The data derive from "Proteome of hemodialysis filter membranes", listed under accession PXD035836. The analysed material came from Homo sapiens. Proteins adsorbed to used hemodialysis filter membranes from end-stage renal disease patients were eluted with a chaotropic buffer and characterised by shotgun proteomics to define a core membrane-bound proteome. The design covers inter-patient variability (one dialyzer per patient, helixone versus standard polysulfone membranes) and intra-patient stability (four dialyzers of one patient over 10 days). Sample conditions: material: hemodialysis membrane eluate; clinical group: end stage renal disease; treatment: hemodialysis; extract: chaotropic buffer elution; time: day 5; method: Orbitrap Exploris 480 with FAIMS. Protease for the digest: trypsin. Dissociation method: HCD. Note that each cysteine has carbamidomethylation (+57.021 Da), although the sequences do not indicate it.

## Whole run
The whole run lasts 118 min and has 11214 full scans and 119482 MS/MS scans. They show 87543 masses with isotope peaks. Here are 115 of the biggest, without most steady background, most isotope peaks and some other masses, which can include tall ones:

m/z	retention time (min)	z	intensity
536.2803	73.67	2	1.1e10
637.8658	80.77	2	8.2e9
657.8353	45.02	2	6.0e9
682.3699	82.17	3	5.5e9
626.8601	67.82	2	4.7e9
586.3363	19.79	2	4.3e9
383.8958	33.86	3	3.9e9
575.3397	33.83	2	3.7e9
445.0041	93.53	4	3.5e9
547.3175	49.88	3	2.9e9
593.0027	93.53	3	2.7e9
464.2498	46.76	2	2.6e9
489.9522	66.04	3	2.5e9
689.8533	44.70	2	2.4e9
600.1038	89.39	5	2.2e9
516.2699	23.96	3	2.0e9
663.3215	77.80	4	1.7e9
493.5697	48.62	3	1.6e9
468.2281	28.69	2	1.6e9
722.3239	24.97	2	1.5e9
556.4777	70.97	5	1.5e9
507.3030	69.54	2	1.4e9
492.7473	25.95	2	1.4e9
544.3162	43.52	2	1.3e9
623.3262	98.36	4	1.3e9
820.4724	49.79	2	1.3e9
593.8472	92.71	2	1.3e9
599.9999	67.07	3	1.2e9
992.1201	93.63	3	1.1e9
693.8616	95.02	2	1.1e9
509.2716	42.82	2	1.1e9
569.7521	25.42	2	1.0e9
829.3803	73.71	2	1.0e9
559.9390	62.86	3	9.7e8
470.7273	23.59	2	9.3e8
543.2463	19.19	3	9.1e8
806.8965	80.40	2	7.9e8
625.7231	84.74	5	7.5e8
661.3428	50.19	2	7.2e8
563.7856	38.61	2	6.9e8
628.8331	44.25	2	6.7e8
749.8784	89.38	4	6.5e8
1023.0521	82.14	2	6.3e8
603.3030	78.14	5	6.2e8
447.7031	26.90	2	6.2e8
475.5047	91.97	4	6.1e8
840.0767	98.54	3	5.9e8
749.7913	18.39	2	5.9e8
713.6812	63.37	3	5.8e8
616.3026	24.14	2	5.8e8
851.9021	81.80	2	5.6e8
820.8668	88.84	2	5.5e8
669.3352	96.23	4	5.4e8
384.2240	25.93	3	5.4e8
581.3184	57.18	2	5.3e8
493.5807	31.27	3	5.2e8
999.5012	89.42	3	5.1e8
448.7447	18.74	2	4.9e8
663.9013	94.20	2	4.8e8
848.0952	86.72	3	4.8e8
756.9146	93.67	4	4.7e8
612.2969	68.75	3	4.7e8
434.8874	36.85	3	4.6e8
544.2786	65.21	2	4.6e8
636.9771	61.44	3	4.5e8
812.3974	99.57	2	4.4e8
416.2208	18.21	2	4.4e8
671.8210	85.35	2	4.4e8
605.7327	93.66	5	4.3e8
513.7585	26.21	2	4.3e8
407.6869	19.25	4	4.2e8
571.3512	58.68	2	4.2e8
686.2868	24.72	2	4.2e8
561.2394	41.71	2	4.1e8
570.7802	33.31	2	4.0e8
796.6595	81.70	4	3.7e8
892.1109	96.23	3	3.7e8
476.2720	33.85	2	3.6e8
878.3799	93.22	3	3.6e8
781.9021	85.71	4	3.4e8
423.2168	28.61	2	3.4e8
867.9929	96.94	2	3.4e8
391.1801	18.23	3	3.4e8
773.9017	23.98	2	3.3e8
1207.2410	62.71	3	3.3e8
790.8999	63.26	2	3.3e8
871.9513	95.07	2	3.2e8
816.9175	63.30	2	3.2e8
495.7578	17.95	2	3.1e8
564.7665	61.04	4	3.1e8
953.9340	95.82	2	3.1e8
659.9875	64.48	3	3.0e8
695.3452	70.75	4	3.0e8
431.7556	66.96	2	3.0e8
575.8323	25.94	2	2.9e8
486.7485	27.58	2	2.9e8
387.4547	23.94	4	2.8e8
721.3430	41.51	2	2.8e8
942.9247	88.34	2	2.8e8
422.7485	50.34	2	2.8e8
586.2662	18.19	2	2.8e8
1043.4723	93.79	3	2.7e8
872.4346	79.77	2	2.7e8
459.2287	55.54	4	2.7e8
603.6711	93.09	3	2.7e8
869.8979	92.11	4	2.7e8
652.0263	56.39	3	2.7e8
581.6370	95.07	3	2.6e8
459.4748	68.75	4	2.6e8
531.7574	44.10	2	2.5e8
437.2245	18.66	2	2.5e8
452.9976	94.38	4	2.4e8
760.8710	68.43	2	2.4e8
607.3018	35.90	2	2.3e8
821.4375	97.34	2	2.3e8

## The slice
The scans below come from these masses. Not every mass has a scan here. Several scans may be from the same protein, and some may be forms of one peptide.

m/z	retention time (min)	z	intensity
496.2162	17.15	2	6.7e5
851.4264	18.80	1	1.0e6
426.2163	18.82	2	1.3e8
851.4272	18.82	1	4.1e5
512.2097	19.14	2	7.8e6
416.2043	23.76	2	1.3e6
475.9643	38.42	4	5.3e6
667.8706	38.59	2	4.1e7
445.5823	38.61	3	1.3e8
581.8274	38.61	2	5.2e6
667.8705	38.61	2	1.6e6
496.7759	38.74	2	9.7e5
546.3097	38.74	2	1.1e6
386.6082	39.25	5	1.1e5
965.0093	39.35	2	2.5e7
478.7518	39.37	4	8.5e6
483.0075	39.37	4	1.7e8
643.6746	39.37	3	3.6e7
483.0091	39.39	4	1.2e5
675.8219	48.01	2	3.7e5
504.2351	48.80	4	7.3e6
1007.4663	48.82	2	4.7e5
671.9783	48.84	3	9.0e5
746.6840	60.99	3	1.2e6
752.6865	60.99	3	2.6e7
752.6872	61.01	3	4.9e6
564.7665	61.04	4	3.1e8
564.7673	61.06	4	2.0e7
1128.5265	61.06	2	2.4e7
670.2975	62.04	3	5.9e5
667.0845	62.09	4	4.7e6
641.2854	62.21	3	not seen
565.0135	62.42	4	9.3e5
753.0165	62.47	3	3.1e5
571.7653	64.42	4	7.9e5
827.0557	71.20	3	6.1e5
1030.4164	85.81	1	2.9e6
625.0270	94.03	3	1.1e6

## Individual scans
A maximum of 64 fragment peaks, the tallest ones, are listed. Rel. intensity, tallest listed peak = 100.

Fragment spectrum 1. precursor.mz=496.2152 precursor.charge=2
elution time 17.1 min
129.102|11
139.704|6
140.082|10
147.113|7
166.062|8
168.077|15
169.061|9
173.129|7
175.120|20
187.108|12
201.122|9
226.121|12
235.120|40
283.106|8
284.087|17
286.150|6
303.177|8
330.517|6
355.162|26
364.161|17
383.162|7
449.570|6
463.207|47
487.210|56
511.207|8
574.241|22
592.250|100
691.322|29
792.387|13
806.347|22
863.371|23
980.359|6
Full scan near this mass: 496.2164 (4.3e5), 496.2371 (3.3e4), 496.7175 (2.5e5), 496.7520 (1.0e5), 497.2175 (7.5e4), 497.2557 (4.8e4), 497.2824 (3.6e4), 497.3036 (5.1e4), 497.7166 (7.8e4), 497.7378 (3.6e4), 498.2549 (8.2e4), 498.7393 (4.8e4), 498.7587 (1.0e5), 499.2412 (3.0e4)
Explained peaks:
  175.120 y1
  303.177 y2
  463.207 y3
  592.250 y4
  691.322 y5
  806.347 y6
  863.371 y7
  286.150 y2-NH3
  574.241 y4-H2O
  168.077 b2-H2O
  169.061 b2-NH3
  283.106 b3-H2O
  284.087 b3-NH3
  383.162 b4-NH3
  487.210 p-H2O^2+
Suggested sequence: QGDVECQR (99%)
From: Complement component C6 (C6, P13671)

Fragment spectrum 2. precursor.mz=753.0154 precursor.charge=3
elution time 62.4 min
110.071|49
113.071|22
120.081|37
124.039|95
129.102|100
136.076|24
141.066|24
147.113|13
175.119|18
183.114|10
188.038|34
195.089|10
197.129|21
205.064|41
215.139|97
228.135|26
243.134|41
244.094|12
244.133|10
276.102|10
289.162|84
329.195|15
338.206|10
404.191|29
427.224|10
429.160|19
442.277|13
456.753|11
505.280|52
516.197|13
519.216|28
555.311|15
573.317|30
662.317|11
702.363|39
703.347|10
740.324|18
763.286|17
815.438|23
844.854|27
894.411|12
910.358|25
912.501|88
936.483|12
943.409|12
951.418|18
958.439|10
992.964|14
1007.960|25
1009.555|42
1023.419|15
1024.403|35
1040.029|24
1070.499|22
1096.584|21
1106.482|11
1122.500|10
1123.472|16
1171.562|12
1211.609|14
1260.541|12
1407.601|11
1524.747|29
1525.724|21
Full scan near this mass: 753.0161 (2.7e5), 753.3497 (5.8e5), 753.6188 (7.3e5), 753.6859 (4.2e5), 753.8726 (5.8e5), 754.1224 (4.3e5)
Explained peaks:
  175.119 y1
  289.162 y2
  404.191 y3
  519.216 y4
  763.286 y6
  910.358 y7
  1024.403 y8
  1123.472 y9
  1260.541 y10
  1407.601 y11
  844.854 y14^2+
  951.418 y16^2+
  1007.960 y17^2+
  243.134 b2
  338.206 b3-H2O
  215.139 a2
  110.071 H immonium
  120.081 F immonium
Suggested sequence: EIINVGHSFHVNFEDN[+0.9840]DNR (99%)
From: Carbonic anhydrase 1 (CA1, P00915)

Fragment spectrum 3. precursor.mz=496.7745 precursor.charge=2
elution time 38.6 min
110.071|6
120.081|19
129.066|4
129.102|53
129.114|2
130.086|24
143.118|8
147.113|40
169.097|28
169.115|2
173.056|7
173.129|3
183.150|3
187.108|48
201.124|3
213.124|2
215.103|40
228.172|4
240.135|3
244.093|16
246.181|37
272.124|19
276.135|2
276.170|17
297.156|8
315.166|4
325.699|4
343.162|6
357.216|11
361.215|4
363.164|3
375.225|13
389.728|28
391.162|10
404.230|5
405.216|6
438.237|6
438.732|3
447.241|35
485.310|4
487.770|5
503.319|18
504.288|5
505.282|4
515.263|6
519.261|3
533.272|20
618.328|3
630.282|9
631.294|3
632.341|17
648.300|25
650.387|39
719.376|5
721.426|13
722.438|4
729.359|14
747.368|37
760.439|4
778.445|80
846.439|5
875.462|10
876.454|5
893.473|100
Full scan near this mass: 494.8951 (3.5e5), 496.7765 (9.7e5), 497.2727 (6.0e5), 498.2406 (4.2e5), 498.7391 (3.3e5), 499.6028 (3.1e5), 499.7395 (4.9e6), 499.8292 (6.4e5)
Explained peaks:
  147.113 y1
  246.181 y2
  375.225 y3
  503.319 y4
  650.387 y5
  325.699 y5^2+
  721.426 y6
  361.215 y6^2+
  778.445 y7
  389.728 y7^2+
  893.473 y8
  447.241 y8^2+
  215.103 b2
  272.124 b3
  343.162 b4
  618.328 b6
  747.368 b7
  846.439 b8
  129.102 y1-H2O
  130.086 y1-NH3
  228.172 y2-H2O
  357.216 y3-H2O
  485.310 y4-H2O
  760.439 y7-H2O
  875.462 y8-H2O
  876.454 y8-NH3
  438.237 y8-H2O^2+
  438.732 y8-NH3^2+
  729.359 b7-H2O
  187.108 a2
  315.166 a4
  719.376 a7
  487.770 p-H2O^2+
  129.066 GA internal
  173.056 DG internal
  244.093 DGA internal
  276.135 GAF internal
  276.170 FK internal
  391.162 DGAF internal
  404.230 GAFK internal
  405.216 FKE internal
  120.081 F immonium
Suggested sequence: VDGAFKEVK (99%)
From: Peroxiredoxin-2 (PRDX2, P32119)

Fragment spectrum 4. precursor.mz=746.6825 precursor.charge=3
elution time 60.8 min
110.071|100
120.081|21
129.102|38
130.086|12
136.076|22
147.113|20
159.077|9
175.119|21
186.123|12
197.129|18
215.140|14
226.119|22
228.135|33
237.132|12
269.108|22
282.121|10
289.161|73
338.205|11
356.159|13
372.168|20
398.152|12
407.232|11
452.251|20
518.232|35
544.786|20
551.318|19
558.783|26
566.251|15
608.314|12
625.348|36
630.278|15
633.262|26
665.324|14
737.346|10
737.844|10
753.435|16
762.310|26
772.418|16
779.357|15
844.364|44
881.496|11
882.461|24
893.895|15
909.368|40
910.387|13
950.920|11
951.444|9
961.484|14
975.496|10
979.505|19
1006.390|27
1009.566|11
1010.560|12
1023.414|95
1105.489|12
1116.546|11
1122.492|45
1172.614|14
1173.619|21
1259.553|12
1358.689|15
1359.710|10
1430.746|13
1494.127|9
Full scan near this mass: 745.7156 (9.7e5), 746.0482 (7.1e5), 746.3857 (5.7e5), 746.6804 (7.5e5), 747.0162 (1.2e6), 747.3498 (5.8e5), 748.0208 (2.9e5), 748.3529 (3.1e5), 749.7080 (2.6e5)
Explained peaks:
  175.119 y1
  289.161 y2
  518.232 y4
  633.262 y5
  762.310 y6
  909.368 y7
  1023.414 y8
  1122.492 y9
  1259.553 y10
  630.278 y10^2+
  844.364 y14^2+
  893.895 y15^2+
  950.920 y16^2+
  338.205 b3
  452.251 b4
  551.318 b5
  979.505 b9
  1116.546 b10
  558.783 b10^2+
  608.314 b11^2+
  1006.390 y8-NH3
  961.484 b9-H2O
  197.129 a2
  228.135 IN internal
  282.121 GHS internal
  372.168 HSF internal
  110.071 H immonium
  120.081 F immonium
Suggested sequence: [-18.0106]-EIINVGHSFHVNFEDNDNR (70%)
From: Carbonic anhydrase 1 (CA1, P00915), if the peptide is right

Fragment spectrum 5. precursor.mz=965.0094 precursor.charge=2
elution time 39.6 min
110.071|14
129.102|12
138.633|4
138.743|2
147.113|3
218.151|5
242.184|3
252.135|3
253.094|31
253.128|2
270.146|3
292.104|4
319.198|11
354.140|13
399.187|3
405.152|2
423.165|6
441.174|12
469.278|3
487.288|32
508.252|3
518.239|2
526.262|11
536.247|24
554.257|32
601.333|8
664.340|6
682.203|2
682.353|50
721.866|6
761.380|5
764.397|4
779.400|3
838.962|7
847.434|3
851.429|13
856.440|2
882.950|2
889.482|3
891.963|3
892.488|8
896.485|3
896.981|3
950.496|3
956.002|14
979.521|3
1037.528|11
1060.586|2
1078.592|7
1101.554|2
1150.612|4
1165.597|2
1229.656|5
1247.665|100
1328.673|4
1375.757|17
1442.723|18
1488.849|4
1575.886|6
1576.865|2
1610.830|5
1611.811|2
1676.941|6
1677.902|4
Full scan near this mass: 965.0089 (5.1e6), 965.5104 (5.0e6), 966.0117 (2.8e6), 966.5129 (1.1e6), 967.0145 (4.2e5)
Explained peaks:
  147.113 y1
  218.151 y2
  319.198 y3
  487.288 y5
  601.333 y6
  764.397 y7
  851.429 y8
  950.496 y9
  1037.528 y10
  1150.612 y11
  1247.665 y12
  1375.757 y13
  1488.849 y14
  1575.886 y15
  1676.941 y16
  838.962 y16^2+
  896.485 y17^2+
  253.094 b2
  354.140 b3
  441.174 b4
  554.257 b5
  682.353 b6
  779.400 b7
  892.488 b8
  979.521 b9
  1078.592 b10
  1328.673 b12
  1442.723 b13
  721.866 b13^2+
  1610.830 b15
  856.440 b16^2+
  891.963 b17^2+
  129.102 y1-H2O
  469.278 y5-H2O
  1229.656 y12-H2O
  423.165 b4-H2O
  536.247 b5-H2O
  664.340 b6-H2O
  1060.586 b10-H2O
  847.434 b16-H2O^2+
  882.950 b17-H2O^2+
  526.262 a5
  956.002 p-H2O^2+
  252.135 PAT-H2O internal
  270.146 PAT internal
  110.071 H immonium
  896.981 y17^2+ iso1
Suggested sequence: HDTSLKPISVSYNPATAK (99%)
From: Carbonic anhydrase 1 (CA1, P00915)

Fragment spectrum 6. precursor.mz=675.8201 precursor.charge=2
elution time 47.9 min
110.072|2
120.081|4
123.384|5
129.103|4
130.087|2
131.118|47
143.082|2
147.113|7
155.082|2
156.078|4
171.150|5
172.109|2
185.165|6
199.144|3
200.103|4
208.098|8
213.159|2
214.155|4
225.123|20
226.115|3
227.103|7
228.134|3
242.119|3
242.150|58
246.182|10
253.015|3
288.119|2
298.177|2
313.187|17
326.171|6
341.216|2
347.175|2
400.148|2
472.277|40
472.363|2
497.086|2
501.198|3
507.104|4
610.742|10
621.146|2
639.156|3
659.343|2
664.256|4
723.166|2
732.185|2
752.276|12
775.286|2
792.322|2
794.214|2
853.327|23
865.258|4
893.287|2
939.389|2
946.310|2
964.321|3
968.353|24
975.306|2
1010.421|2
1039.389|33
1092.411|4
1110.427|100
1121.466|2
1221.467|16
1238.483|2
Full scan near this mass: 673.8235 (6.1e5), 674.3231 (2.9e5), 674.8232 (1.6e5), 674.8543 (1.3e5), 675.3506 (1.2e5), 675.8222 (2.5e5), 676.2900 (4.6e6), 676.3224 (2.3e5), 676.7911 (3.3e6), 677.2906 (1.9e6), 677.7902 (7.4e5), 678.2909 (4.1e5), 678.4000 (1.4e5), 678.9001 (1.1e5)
Explained peaks:
  156.078 y1
  400.148 y3
  501.198 y4
  664.256 y5
  792.322 y6
  939.389 y7
  1010.421 y8
  213.159 b2
  341.216 b3
  775.286 y6-NH3
  1121.466 y9-NH3
  185.165 a2
  110.072 H immonium
  120.081 F immonium
Suggested sequence: LVQAFQYTDEH (90%)
From: Peroxiredoxin-2 (PRDX2, P32119)

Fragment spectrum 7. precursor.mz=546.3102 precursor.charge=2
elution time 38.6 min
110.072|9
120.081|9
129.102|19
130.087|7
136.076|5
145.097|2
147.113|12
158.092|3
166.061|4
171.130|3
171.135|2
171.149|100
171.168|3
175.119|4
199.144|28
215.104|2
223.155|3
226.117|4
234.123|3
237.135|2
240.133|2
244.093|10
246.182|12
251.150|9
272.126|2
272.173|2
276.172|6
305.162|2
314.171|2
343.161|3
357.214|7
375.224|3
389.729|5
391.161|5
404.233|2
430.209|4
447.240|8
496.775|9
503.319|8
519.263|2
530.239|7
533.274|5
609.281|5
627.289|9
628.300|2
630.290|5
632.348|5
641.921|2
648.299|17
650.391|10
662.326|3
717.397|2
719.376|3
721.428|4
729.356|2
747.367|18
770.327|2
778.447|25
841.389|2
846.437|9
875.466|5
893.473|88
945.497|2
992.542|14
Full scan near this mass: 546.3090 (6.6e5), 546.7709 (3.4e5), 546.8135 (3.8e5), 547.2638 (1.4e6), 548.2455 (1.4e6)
Against scan 3, this peptide measures about 99.07 Da heavier. The two peak together, so the shorter may have broken off the longer in the ion source. Shared peaks include that scan's y3, y4, y5, y6, y7, y7^2+, y8 and y8^2+. Moved by the same mass: that scan's b2 to 314.171 (b3 here), b6 to 717.397 (b7 here), b7 to 846.437 (b8 here), b8 to 945.497 (b9 here).
Explained peaks:
  147.113 y1
  246.182 y2
  375.224 y3
  503.319 y4
  650.391 y5
  721.428 y6
  778.447 y7
  389.729 y7^2+
  893.473 y8
  447.240 y8^2+
  992.542 y9
  496.775 y9^2+
  199.144 b2
  314.171 b3
  717.397 b7
  846.437 b8
  945.497 b9
  129.102 y1-H2O
  130.087 y1-NH3
  357.214 y3-H2O
  875.466 y8-H2O
  171.149 a2
  215.104 VD internal
  244.093 DGA internal
  272.126 VDG internal
  276.172 FK internal
  343.161 VDGA internal
  391.161 DGAF internal
  120.081 F immonium
Suggested sequence: VVDGAFKEVK (99%)
From: Peroxiredoxin-2 (PRDX2, P32119)

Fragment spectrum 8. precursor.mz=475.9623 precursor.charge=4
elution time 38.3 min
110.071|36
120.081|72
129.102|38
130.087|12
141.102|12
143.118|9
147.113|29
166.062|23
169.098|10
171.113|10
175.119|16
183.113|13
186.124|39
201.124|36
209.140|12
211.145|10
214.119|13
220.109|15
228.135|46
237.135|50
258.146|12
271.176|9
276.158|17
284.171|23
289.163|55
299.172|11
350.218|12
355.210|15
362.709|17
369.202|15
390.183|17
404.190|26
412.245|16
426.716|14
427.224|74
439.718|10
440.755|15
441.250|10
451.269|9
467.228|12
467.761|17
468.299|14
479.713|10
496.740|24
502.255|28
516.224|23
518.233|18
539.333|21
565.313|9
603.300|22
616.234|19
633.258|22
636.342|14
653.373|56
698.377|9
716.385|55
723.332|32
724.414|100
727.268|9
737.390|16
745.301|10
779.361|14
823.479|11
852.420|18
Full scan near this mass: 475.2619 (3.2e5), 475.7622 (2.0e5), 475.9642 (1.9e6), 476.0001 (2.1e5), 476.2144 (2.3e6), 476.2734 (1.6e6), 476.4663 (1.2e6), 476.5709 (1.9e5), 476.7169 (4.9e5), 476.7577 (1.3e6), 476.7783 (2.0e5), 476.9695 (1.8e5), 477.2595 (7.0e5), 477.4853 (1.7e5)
Compared with scan 2, the neutral mass is about 356.20 Da lighter. Recurring here: that scan's y1, y2 and y3.
Explained peaks:
  175.119 y1
  289.163 y2
  404.190 y3
  518.233 y4
  633.258 y5
  214.119 b2
  779.361 b7
  390.183 b7^2+
  439.718 b8^2+
  496.740 b9^2+
  616.234 y5-NH3
  186.124 a2
  110.071 H immonium
  120.081 F immonium
Suggested sequence: NVGHSFHVNFEDNDNR (99%)
From: Carbonic anhydrase 1 (CA1, P00915)

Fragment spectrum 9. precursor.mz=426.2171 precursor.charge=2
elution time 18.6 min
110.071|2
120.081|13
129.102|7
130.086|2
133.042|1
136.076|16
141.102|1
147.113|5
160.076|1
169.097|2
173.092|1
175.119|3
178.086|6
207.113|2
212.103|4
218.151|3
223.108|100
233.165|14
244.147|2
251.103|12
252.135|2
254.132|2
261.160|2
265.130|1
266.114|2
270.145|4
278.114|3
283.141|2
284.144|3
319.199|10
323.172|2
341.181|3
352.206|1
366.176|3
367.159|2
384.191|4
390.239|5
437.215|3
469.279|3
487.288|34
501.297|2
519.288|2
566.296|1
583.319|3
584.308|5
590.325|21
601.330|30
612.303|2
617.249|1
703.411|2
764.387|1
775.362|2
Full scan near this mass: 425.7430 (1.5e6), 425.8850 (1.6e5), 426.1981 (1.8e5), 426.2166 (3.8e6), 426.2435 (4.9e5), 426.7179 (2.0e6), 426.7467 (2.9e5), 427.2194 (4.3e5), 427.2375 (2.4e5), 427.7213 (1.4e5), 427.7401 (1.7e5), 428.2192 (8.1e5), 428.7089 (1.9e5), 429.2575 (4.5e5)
Against scan 5, the neutral mass is about 1077.58 Da lighter. Shared peaks include that scan's y1, y2, y3, y5, y6 and y7.
Explained peaks:
  147.113 y1
  218.151 y2
  319.199 y3
  390.239 y4
  487.288 y5
  244.147 y5^2+
  601.330 y6
  764.387 y7
  251.103 b2
  129.102 y1-H2O
  130.086 y1-NH3
  469.279 y5-H2O
  583.319 y6-H2O
  584.308 y6-NH3
  617.249 b6-NH3
  223.108 a2
  141.102 PA-CO internal
  169.097 PA internal
  173.092 AT internal
  212.103 NP internal
  252.135 PAT-H2O internal
  270.145 PAT internal
  278.114 YN internal
  283.141 NPA internal
  341.181 PATA internal
  384.191 NPAT internal
  136.076 Y immonium
Suggested sequence: SYNPATAK (99%)
From: Carbonic anhydrase 1 (CA1, P00915)

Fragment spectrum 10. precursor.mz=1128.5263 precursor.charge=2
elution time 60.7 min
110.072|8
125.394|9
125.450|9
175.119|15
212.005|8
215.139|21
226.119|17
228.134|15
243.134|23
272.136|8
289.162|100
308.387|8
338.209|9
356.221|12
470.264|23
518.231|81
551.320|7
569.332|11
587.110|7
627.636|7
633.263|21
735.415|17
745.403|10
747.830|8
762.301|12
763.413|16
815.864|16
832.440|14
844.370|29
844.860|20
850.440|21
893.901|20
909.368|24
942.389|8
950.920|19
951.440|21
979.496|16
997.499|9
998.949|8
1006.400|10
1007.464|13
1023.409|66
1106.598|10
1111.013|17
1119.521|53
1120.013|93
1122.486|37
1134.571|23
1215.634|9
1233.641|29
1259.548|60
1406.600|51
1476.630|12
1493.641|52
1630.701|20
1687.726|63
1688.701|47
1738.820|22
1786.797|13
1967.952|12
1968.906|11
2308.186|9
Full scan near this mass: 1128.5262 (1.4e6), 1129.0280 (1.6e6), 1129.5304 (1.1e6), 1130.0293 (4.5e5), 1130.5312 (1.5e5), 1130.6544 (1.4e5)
Compared with scan 2, this peptide measures about 0.99 Da lighter. Recurring here: that scan's b2, y1 and y2. Shifted by that mass: that scan's y4 to 518.231, y6 to 762.301, y7 to 909.368, y8 to 1023.409, y9 to 1122.486.
Explained peaks:
  175.119 y1
  289.162 y2
  518.231 y4
  633.263 y5
  762.301 y6
  909.368 y7
  1023.409 y8
  1122.486 y9
  1259.548 y10
  1406.600 y11
  1493.641 y12
  1630.701 y13
  815.864 y13^2+
  1687.726 y14
  844.370 y14^2+
  1786.797 y15
  893.901 y15^2+
  950.920 y16^2+
  1007.464 y17^2+
  243.134 b2
  356.221 b3
  470.264 b4
  569.332 b5
  763.413 b7
  850.440 b8
  997.499 b9
  1134.571 b10
  1233.641 b11
  1738.820 b15
  272.136 y2-NH3
  1006.400 y8-NH3
  1476.630 y12-NH3
  998.949 y17-NH3^2+
  338.209 b3-H2O
  551.320 b5-H2O
  745.403 b7-H2O
  832.440 b8-H2O
  979.496 b9-H2O
  1215.634 b11-H2O
  215.139 a2
  735.415 a7
  1119.521 p-H2O^2+
  1120.013 p-NH3^2+
  228.134 IN internal
  110.072 H immonium
Suggested sequence: EIINVGHSFHVNFEDNDNR (99%)
From: Carbonic anhydrase 1 (CA1, P00915)

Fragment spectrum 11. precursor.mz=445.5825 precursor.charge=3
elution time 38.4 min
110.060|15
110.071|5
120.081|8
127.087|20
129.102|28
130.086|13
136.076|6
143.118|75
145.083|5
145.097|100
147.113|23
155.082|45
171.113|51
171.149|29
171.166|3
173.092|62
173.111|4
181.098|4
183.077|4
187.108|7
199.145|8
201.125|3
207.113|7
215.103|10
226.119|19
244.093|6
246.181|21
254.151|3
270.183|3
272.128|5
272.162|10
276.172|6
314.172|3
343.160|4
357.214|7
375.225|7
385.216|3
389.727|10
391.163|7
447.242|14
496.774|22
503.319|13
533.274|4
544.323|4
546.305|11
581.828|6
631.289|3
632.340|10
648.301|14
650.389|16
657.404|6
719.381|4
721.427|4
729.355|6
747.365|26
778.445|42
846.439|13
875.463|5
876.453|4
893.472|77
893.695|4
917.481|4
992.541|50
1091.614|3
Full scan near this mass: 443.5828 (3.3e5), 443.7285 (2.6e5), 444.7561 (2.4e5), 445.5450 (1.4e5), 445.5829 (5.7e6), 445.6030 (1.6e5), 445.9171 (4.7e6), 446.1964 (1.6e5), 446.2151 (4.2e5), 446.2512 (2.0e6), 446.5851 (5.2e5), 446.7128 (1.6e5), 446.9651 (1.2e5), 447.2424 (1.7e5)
Against scan 7, the neutral mass is about 243.12 Da heavier. The peaks in common include scan 7's y5, y6, y7, y7^2+, y8, y8^2+, y9 and y9^2+.
Explained peaks:
  147.113 y1
  246.181 y2
  375.225 y3
  503.319 y4
  650.389 y5
  721.427 y6
  778.445 y7
  389.727 y7^2+
  893.472 y8
  447.242 y8^2+
  992.541 y9
  496.774 y9^2+
  1091.614 y10
  546.305 y10^2+
  581.828 y11^2+
  173.092 b2
  129.102 y1-H2O
  130.086 y1-NH3
  357.214 y3-H2O
  875.463 y8-H2O
  876.453 y8-NH3
  155.082 b2-H2O
  226.119 b3-H2O
  145.097 a2
  143.118 AV-CO internal
  171.113 AV internal
  171.149 VV-CO internal
  187.108 VD-CO internal
  199.145 VV internal
  215.103 VD internal
  244.093 DGA internal
  254.151 TAV-H2O internal
  270.183 AVV internal
  272.162 TAV internal
  276.172 FK internal
  314.172 VVD internal
  343.160 VDGA internal
  391.163 DGAF internal
  120.081 F immonium
Suggested sequence: ATAVVDGAFKEVK (99%)
From: Peroxiredoxin-2 (PRDX2, P32119)

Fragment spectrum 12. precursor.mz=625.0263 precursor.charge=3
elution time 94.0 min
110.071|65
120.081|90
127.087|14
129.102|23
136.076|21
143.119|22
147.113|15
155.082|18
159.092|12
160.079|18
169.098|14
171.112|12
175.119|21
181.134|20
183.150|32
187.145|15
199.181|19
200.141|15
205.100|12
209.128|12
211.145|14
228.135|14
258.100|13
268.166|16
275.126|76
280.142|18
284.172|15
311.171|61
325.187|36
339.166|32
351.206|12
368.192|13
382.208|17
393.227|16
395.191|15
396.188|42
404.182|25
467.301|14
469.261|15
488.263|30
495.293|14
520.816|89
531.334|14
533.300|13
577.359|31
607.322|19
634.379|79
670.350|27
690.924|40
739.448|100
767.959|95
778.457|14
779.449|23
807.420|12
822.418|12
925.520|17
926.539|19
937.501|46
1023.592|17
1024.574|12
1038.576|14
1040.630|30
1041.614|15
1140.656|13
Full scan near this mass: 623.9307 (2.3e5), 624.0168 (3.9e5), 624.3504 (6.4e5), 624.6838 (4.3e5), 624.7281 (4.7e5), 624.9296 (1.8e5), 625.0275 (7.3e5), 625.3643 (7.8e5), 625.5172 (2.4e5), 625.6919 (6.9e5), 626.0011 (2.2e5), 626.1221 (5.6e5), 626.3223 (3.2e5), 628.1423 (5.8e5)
Explained peaks:
  175.119 y1
  531.334 y4
  1040.630 y9
  520.816 y9^2+
  577.359 y10^2+
  634.379 y11^2+
  690.924 y12^2+
  739.448 y13^2+
  767.959 y14^2+
  339.166 b4
  396.188 b5
  926.539 y8-NH3
  1023.592 y9-NH3
  311.171 a4
  368.192 a5
  228.135 GGL internal
  268.166 LGP internal
  325.187 PLN internal
  382.208 GPLN internal
Suggested sequence: [-18.0106]-EGGLGPLNIPLLADVTRR (40%)
From: Peroxiredoxin-2 (PRDX2, P32119), if the peptide is right

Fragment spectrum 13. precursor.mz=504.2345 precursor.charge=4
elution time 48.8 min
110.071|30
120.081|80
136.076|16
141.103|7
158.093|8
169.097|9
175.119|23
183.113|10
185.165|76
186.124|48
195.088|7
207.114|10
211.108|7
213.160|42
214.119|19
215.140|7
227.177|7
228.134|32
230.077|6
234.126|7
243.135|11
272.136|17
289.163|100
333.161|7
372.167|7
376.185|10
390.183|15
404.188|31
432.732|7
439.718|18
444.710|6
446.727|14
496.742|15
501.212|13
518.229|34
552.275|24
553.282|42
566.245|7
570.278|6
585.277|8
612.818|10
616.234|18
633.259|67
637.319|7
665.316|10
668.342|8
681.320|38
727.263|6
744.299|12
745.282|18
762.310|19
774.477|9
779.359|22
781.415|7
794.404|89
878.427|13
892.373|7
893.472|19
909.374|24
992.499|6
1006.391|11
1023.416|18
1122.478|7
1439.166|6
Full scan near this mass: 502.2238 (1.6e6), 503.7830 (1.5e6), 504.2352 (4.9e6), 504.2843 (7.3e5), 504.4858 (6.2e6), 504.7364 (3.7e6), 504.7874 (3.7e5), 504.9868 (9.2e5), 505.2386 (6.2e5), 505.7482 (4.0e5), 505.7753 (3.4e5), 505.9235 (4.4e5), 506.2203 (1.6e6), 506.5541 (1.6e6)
Against scan 8, this peptide measures about 113.09 Da heavier. The peaks in common include scan 8's y1, y2, y3, y4 and y5. Moved by the same mass, divided by the ion's charge: scan 8's b7^2+ to 446.727 (b8^2+ here), b9^2+ to 553.282 (b10^2+ here).
Explained peaks:
  175.119 y1
  289.163 y2
  404.188 y3
  518.229 y4
  633.259 y5
  762.310 y6
  909.374 y7
  1023.416 y8
  1122.478 y9
  228.134 b2
  446.727 b8^2+
  553.282 b10^2+
  158.093 y1-NH3
  272.136 y2-NH3
  501.212 y4-NH3
  616.234 y5-NH3
  744.299 y6-H2O
  745.282 y6-NH3
  1006.391 y8-NH3
  211.108 b2-NH3
  186.124 NV-CO internal
  195.088 GH internal
  214.119 NV internal
  230.077 DN internal
  372.167 HSF internal
  110.071 H immonium
  120.081 F immonium
Suggested sequence: INVGHSFHVNFEDNDNR (99%)
From: Carbonic anhydrase 1 (CA1, P00915)

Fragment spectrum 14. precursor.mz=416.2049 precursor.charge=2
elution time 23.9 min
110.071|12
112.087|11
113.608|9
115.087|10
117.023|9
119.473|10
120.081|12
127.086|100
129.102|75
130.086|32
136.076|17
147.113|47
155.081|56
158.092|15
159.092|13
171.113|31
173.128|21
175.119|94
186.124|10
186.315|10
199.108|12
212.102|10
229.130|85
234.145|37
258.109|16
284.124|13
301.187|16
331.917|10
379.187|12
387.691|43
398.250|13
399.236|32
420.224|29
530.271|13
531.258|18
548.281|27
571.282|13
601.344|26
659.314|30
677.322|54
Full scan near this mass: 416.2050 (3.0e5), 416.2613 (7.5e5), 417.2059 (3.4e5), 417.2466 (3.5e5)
Explained peaks:
  147.113 y1
  234.145 y2
  420.224 y3
  548.281 y4
  677.322 y5
  387.691 y6^2+
  155.081 b2
  284.124 b3
  129.102 y1-H2O
  130.086 y1-NH3
  530.271 y4-H2O
  531.258 y4-NH3
  659.314 y5-H2O
  127.086 a2
  258.109 EQ internal
  159.092 W immonium
Suggested sequence: GPEQWSK (99%)
From: Carbonic anhydrase 1 (CA1, P00915)

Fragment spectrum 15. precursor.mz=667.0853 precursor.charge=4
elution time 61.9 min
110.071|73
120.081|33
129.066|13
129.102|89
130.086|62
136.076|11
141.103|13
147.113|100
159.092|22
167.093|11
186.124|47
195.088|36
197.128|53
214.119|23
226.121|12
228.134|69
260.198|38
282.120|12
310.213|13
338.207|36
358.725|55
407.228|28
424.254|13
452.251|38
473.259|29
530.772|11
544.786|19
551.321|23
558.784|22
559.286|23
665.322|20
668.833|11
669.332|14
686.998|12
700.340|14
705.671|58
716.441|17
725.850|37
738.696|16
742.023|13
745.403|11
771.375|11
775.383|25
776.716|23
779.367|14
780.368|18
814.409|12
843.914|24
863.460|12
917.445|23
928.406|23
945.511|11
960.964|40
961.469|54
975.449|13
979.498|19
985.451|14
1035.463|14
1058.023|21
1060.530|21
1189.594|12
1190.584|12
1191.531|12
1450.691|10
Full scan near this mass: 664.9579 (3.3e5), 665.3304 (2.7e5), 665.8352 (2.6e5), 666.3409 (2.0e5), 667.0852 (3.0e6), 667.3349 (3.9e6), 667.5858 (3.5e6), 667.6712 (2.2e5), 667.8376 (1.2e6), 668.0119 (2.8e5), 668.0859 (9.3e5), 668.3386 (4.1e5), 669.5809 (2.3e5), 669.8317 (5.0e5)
Explained peaks:
  147.113 y1
  260.198 y2
  716.441 y6
  358.725 y6^2+
  945.511 y8
  473.259 y8^2+
  1060.530 y9
  530.772 y9^2+
  1189.594 y10
  668.833 y11^2+
  1450.691 y12
  725.850 y12^2+
  775.383 y13^2+
  843.914 y14^2+
  917.445 y15^2+
  960.964 y16^2+
  705.671 y18^3+
  738.696 y19^3+
  776.716 y20^3+
  814.409 y21^3+
  338.207 b3
  452.251 b4
  551.321 b5
  745.403 b7
  979.498 b9
  558.784 b10^2+
  975.449 b17^2+
  129.102 y1-H2O
  130.086 y1-NH3
  407.228 y7-H2O^2+
  197.128 a2
  310.213 a3
  424.254 a4
  167.093 GH-CO internal
  186.124 NV-CO internal
  195.088 GH internal
  214.119 NV internal
  228.134 IN internal
  282.120 GHS internal
  110.071 H immonium
  120.081 F immonium
  559.286 b10^2+ iso1
  669.332 y11^2+ iso1
  961.469 y16^2+ iso1
Suggested sequence: [-18.0106]-EIINVGHSFHVNFEDNDNRSVLK (75%)
From: Carbonic anhydrase 1 (CA1, P00915), if the peptide is right

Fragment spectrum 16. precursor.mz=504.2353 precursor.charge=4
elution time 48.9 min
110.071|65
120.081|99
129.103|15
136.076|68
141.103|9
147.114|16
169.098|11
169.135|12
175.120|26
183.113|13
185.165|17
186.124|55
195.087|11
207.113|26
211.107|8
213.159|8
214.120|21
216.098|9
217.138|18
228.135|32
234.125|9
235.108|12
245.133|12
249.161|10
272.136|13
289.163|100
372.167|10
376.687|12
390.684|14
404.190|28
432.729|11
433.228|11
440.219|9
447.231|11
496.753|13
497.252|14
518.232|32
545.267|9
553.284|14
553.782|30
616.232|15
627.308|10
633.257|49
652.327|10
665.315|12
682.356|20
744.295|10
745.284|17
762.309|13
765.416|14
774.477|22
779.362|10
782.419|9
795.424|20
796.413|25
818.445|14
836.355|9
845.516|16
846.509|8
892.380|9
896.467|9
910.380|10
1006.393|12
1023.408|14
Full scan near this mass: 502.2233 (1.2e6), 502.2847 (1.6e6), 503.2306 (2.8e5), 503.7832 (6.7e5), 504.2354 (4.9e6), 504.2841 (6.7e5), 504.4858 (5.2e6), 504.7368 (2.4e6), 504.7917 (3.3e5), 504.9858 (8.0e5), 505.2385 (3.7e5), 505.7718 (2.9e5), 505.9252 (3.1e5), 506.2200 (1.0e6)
The same precursor as scan 13 and at about the same time. The peaks in common include scan 13's b10^2+, y1, y2, y3, y4, y5, y6 and y8.
Explained peaks:
  175.120 y1
  289.163 y2
  404.190 y3
  518.232 y4
  633.257 y5
  762.309 y6
  1023.408 y8
  228.135 b2
  553.284 b10^2+
  272.136 y2-NH3
  616.232 y5-NH3
  744.295 y6-H2O
  745.284 y6-NH3
  1006.393 y8-NH3
  211.107 b2-NH3
  186.124 NV-CO internal
  195.087 GH internal
  207.113 SF-CO internal
  214.120 NV internal
  235.108 SF internal
  372.167 HSF internal
  110.071 H immonium
  120.081 F immonium
Suggested sequence: INVGHSFHVNFEDNDNR (99%)
From: Carbonic anhydrase 1 (CA1, P00915)

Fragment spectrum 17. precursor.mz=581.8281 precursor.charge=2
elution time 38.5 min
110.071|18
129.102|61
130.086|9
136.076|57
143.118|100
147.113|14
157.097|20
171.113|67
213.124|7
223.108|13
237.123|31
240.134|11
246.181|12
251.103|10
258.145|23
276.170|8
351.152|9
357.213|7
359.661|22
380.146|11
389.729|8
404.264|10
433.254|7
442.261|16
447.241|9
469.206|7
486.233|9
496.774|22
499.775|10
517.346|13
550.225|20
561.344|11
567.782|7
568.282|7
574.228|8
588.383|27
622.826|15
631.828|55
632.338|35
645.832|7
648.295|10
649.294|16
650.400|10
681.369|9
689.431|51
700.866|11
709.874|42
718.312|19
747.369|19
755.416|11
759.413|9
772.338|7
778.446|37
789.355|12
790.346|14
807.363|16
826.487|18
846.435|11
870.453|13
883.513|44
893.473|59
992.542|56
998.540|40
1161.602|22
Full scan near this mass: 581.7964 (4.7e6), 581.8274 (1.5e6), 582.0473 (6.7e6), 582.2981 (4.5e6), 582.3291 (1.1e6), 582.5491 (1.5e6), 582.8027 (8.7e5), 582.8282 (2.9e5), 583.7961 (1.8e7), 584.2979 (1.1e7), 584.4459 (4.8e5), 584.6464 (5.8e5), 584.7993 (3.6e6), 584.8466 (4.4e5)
Against scan 7, the neutral mass is about 71.04 Da heavier. Shared peaks include scan 7's y1, y2, y7, y7^2+, y8, y8^2+, y9 and y9^2+.
Explained peaks:
  147.113 y1
  246.181 y2
  778.446 y7
  389.729 y7^2+
  893.473 y8
  447.241 y8^2+
  992.542 y9
  496.774 y9^2+
  171.113 b2
  129.102 y1-H2O
  130.086 y1-NH3
  357.213 y3-H2O
  998.540 b10-H2O
  143.118 a2
Suggested sequence: AVVDGAFKEVK (99%)
From: Peroxiredoxin-2 (PRDX2, P32119)

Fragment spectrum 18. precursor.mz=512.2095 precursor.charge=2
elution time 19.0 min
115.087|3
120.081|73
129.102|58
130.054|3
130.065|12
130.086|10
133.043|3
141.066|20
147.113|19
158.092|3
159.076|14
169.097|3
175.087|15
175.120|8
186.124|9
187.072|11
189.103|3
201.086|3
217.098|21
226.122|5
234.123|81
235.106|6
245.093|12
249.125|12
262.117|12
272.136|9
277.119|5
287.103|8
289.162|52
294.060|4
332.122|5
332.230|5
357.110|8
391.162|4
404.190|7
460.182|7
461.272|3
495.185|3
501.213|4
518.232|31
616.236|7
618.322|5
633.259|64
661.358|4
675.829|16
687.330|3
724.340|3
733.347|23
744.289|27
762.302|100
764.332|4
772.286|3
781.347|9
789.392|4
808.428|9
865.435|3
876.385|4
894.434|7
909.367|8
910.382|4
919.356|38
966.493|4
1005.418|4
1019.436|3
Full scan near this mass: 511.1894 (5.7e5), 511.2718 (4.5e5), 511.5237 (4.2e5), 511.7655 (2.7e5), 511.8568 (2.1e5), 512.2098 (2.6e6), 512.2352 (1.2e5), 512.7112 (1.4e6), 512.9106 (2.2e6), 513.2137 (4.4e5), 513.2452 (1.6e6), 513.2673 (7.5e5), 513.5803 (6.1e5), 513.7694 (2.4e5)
Against scan 8, the neutral mass is about 877.42 Da lighter. Shared peaks include that scan's y1, y2, y3, y4 and y5.
Explained peaks:
  175.120 y1
  289.162 y2
  404.190 y3
  518.232 y4
  633.259 y5
  762.302 y6
  909.367 y7
  262.117 b2
  391.162 b3
  158.092 y1-NH3
  272.136 y2-NH3
  616.236 y5-NH3
  744.289 y6-H2O
  245.093 b2-NH3
  234.123 a2
  249.125 FE-CO internal
  277.119 FE internal
  120.081 F immonium
Suggested sequence: NFEDNDNR (99%)
From: Carbonic anhydrase 1 (CA1, P00915)

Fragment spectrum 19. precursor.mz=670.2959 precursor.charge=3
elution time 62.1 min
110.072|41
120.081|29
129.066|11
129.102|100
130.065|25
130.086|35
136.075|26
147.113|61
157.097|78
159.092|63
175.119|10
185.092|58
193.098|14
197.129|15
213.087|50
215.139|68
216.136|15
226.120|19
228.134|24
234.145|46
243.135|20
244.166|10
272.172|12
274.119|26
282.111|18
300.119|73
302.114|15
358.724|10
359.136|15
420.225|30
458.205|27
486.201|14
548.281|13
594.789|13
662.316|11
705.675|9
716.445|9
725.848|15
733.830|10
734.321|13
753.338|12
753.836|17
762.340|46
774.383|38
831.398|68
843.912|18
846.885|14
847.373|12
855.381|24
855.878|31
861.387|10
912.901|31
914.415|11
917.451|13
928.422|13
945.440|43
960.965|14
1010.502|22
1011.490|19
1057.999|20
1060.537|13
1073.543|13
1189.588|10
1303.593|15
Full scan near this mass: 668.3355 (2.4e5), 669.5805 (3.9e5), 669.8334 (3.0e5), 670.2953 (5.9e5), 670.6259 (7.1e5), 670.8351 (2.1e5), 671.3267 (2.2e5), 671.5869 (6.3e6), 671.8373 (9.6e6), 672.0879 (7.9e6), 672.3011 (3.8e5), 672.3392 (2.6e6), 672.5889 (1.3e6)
Compared with scan 14, the neutral mass is about 1177.47 Da heavier. Shared peaks include scan 14's y1, y2, y3 and y4.
Explained peaks:
  147.113 y1
  234.145 y2
  420.225 y3
  548.281 y4
  774.383 y6
  831.398 y7
  945.440 y8
  1073.543 y9
  594.789 y10^2+
  1303.593 y11
  733.830 y12^2+
  762.340 y13^2+
  855.381 y14^2+
  912.901 y15^2+
  185.092 b2
  300.119 b3
  486.201 b4
  129.102 y1-H2O
  130.086 y1-NH3
  216.136 y2-H2O
  928.422 y8-NH3
  753.338 y13-H2O^2+
  753.836 y13-NH3^2+
  846.885 y14-NH3^2+
  282.111 b3-H2O
  157.097 a2
  458.205 a4
  213.087 PD internal
  274.119 WS internal
  302.114 DW internal
  359.136 DWG internal
  136.075 Y immonium
  159.092 W immonium
  855.878 y14^2+ iso1
Suggested sequence: SPDWGYDDKNGPEQWSK (99%)
From: Carbonic anhydrase 1 (CA1, P00915)

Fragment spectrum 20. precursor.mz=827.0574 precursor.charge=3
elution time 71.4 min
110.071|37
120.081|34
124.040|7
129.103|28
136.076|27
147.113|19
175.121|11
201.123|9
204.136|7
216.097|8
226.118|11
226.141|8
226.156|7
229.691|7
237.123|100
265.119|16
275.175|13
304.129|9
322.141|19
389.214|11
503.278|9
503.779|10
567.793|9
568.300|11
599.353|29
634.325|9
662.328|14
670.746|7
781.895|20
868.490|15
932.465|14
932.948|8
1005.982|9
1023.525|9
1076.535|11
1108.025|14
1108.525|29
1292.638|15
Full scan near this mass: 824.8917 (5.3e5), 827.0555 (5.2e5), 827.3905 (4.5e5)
Explained peaks:
  147.113 y1
  204.136 y2
  275.175 y3
  389.214 y4
  599.353 y6
  781.895 y14^2+
  932.465 y17^2+
  1005.982 y18^2+
  1108.025 y20^2+
  265.119 b2
  322.141 b3
  129.103 y1-H2O
  304.129 b3-H2O
  237.123 a2
  201.123 VT internal
  120.081 F immonium
  136.076 Y immonium
  1108.525 y20^2+ iso1
Suggested sequence: TYGM[+15.9949]FSVDFRDEVTSEPLNAGK (90%)
From: Cartilage intermediate layer protein 1 (CILP, O75339)

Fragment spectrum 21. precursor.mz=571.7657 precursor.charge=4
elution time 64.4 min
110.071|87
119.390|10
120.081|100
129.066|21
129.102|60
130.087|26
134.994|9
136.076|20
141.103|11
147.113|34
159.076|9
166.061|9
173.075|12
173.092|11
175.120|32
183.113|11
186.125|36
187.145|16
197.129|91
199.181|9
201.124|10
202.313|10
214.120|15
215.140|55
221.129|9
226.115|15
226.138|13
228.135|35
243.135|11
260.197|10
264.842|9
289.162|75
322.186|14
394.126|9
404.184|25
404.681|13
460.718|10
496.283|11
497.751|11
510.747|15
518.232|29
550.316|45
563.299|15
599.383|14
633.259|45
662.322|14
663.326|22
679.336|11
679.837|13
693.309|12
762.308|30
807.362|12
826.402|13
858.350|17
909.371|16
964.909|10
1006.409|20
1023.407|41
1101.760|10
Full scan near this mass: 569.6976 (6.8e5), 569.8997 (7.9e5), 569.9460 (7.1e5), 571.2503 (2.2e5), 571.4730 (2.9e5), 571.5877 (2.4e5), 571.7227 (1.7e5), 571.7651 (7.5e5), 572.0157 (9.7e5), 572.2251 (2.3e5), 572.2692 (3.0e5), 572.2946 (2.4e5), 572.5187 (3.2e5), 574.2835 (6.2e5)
Compared with scan 10, this peptide measures about 28.00 Da heavier. Recurring here: that scan's b2, y1, y2, y4, y5, y6, y7 and y8. Moved by the same mass, divided by the ion's charge: that scan's y14^2+ to 858.350, y16^2+ to 964.909.
Explained peaks:
  175.120 y1
  289.162 y2
  404.184 y3
  518.232 y4
  633.259 y5
  762.308 y6
  909.371 y7
  1023.407 y8
  858.350 y14^2+
  964.909 y16^2+
  243.135 b2
  826.402 b14^2+
  679.336 b12-H2O^2+
  679.837 b12-NH3^2+
  215.140 a2
  186.125 NV-CO internal
  214.120 NV internal
  228.135 IN internal
  110.071 H immonium
  120.081 F immonium
Suggested sequence: EIINVGHS[+27.9949]FHVNFEDNDNR (80%)
From: Carbonic anhydrase 1 (CA1, P00915), if the peptide is right

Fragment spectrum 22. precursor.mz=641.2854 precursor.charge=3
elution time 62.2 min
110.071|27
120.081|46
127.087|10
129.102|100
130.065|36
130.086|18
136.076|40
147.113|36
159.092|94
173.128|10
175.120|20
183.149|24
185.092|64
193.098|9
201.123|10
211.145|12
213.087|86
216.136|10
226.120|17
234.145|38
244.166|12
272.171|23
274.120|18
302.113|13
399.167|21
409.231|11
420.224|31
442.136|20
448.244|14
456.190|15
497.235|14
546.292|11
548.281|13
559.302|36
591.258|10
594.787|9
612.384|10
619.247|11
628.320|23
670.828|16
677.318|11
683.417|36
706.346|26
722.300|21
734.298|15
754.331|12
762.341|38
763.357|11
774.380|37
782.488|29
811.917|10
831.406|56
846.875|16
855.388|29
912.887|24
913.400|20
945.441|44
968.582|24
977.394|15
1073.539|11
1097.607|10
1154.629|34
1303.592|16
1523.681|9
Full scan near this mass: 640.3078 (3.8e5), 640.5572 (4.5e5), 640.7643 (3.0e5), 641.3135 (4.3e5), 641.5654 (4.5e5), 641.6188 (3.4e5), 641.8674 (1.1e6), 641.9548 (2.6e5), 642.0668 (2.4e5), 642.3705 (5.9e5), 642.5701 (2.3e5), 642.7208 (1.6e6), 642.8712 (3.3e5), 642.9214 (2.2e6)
Relative to scan 19, this peptide measures about 87.03 Da lighter. The peaks in common include that scan's y7, y8, y9, y10^2+, y11, y13^2+, y14^2+ and y15^2+. Shifted by that mass: scan 19's b3 to 213.087 (b2 here), b4 to 399.167 (b3 here).
Explained peaks:
  147.113 y1
  234.145 y2
  420.224 y3
  548.281 y4
  677.318 y5
  774.380 y6
  831.406 y7
  945.441 y8
  1073.539 y9
  594.787 y10^2+
  1303.592 y11
  1523.681 y13
  762.341 y13^2+
  855.388 y14^2+
  912.887 y15^2+
  213.087 b2
  399.167 b3
  456.190 b4
  619.247 b5
  977.394 b8
  129.102 y1-H2O
  130.086 y1-NH3
  216.136 y2-H2O
  846.875 y14-NH3^2+
  185.092 a2
  591.258 a5
  274.120 WS internal
  302.113 DW internal
  136.076 Y immonium
  159.092 W immonium
Suggested sequence: PDWGYDDKNGPEQWSK (99%)
From: Carbonic anhydrase 1 (CA1, P00915)

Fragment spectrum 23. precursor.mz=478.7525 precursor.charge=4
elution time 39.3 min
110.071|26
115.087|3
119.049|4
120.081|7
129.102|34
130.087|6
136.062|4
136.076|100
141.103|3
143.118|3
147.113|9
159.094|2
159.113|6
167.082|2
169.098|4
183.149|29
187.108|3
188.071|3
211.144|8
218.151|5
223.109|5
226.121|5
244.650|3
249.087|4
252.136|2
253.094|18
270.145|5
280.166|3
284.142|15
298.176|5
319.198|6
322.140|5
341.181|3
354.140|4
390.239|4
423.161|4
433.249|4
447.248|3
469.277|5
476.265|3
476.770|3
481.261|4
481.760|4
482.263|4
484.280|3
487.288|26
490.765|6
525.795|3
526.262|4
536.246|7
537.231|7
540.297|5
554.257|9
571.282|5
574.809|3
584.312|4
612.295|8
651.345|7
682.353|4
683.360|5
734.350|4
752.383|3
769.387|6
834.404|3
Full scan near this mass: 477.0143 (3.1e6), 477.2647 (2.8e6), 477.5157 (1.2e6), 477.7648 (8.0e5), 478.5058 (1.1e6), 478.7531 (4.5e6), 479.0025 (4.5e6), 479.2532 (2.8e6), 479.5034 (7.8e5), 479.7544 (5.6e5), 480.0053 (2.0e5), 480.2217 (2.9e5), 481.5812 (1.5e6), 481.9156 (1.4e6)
Against scan 5, the neutral mass is about 17.02 Da lighter. Shared peaks include scan 5's b2, b3, b5, b6, y1, y2, y3 and y5. Shifted by that mass: that scan's y6 to 584.312, y8 to 834.404.
Explained peaks:
  147.113 y1
  218.151 y2
  319.198 y3
  390.239 y4
  487.288 y5
  584.312 y6
  834.404 y8
  253.094 b2
  354.140 b3
  554.257 b5
  682.353 b6
  129.102 y1-H2O
  130.087 y1-NH3
  187.108 y4-NH3^2+
  469.277 y5-H2O
  284.142 y6-NH3^2+
  423.161 b4-H2O
  536.246 b5-H2O
  481.261 b9-H2O^2+
  481.760 b9-NH3^2+
  574.809 b11-NH3^2+
  526.262 a5
  141.103 PA-CO internal
  169.098 PA internal
  183.149 PI-CO internal
  211.144 PI internal
  252.136 PAT-H2O internal
  270.145 PAT internal
  280.166 PIS-H2O internal
  298.176 PIS internal
  341.181 PATA internal
  484.280 PISVS internal
  110.071 H immonium
  136.076 Y immonium
  482.263 b9-NH3^2+ iso1
Suggested sequence: HDTSLKPISVSYN[-17.0265]PATAK (70%)
From: Carbonic anhydrase 1 (CA1, P00915), if the peptide is right

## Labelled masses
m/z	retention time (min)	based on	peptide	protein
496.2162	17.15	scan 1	QGDVECQR	C6
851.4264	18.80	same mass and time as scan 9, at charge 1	SYNPATAK	CA1
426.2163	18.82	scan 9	SYNPATAK	CA1
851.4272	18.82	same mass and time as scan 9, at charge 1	SYNPATAK	CA1
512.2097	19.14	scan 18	NFEDNDNR	CA1
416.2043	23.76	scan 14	GPEQWSK	CA1
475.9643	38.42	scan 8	NVGHSFHVNFEDNDNR	CA1
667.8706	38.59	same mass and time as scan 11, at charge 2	ATAVVDGAFKEVK	PRDX2
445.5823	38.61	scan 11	ATAVVDGAFKEVK	PRDX2
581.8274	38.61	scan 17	AVVDGAFKEVK	PRDX2
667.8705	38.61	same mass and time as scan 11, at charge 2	ATAVVDGAFKEVK	PRDX2
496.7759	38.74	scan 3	VDGAFKEVK	PRDX2
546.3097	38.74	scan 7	VVDGAFKEVK	PRDX2
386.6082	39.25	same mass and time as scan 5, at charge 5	HDTSLKPISVSYNPATAK	CA1
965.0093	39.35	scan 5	HDTSLKPISVSYNPATAK	CA1
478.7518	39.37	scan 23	HDTSLKPISVSYN[-17.0265]PATAK (uncertain)	CA1, if the peptide is right
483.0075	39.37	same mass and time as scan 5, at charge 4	HDTSLKPISVSYNPATAK	CA1
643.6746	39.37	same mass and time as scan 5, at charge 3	HDTSLKPISVSYNPATAK	CA1
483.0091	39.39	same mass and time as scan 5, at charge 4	HDTSLKPISVSYNPATAK	CA1
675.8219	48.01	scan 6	LVQAFQYTDEH	PRDX2
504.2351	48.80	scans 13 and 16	INVGHSFHVNFEDNDNR	CA1
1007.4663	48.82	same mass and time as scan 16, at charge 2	INVGHSFHVNFEDNDNR	CA1
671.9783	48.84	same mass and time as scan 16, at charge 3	INVGHSFHVNFEDNDNR	CA1
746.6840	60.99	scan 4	[-18.0106]-EIINVGHSFHVNFEDNDNR (uncertain)	CA1, if the peptide is right
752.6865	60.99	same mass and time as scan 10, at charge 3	EIINVGHSFHVNFEDNDNR	CA1
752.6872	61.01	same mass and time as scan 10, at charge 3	EIINVGHSFHVNFEDNDNR	CA1
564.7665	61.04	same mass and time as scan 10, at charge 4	EIINVGHSFHVNFEDNDNR	CA1
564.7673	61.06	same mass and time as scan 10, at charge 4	EIINVGHSFHVNFEDNDNR	CA1
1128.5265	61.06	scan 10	EIINVGHSFHVNFEDNDNR	CA1
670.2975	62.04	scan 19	SPDWGYDDKNGPEQWSK	CA1
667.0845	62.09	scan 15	[-18.0106]-EIINVGHSFHVNFEDNDNRSVLK (uncertain)	CA1, if the peptide is right
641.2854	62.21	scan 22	PDWGYDDKNGPEQWSK	CA1
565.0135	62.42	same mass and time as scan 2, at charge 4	EIINVGHSFHVNFEDN[+0.9840]DNR	CA1
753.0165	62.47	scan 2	EIINVGHSFHVNFEDN[+0.9840]DNR	CA1
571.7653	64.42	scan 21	EIINVGHS[+27.9949]FHVNFEDNDNR (uncertain)	CA1, if the peptide is right
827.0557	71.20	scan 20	TYGM[+15.9949]FSVDFRDEVTSEPLNAGK	CILP
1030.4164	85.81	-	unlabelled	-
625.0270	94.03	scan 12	[-18.0106]-EGGLGPLNIPLLADVTRR (only a guess)	PRDX2, if the peptide is right

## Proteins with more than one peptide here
- Scans 2, 5, 8, 9, 10, 13, 14, 16, 18, 19 and 22: 9 peptides of Carbonic anhydrase 1 (CA1, P00915). These scans cover residues 3-19 and 41-77 of its 261 residues. Scans 4, 15, 21 and 23 may belong here too.
- Scans 3, 6, 7, 11 and 17: 5 peptides of Peroxiredoxin-2 (PRDX2, P32119). These scans cover residues 17-29 and 158-168 of its 198 residues. Scan 12 may belong here too.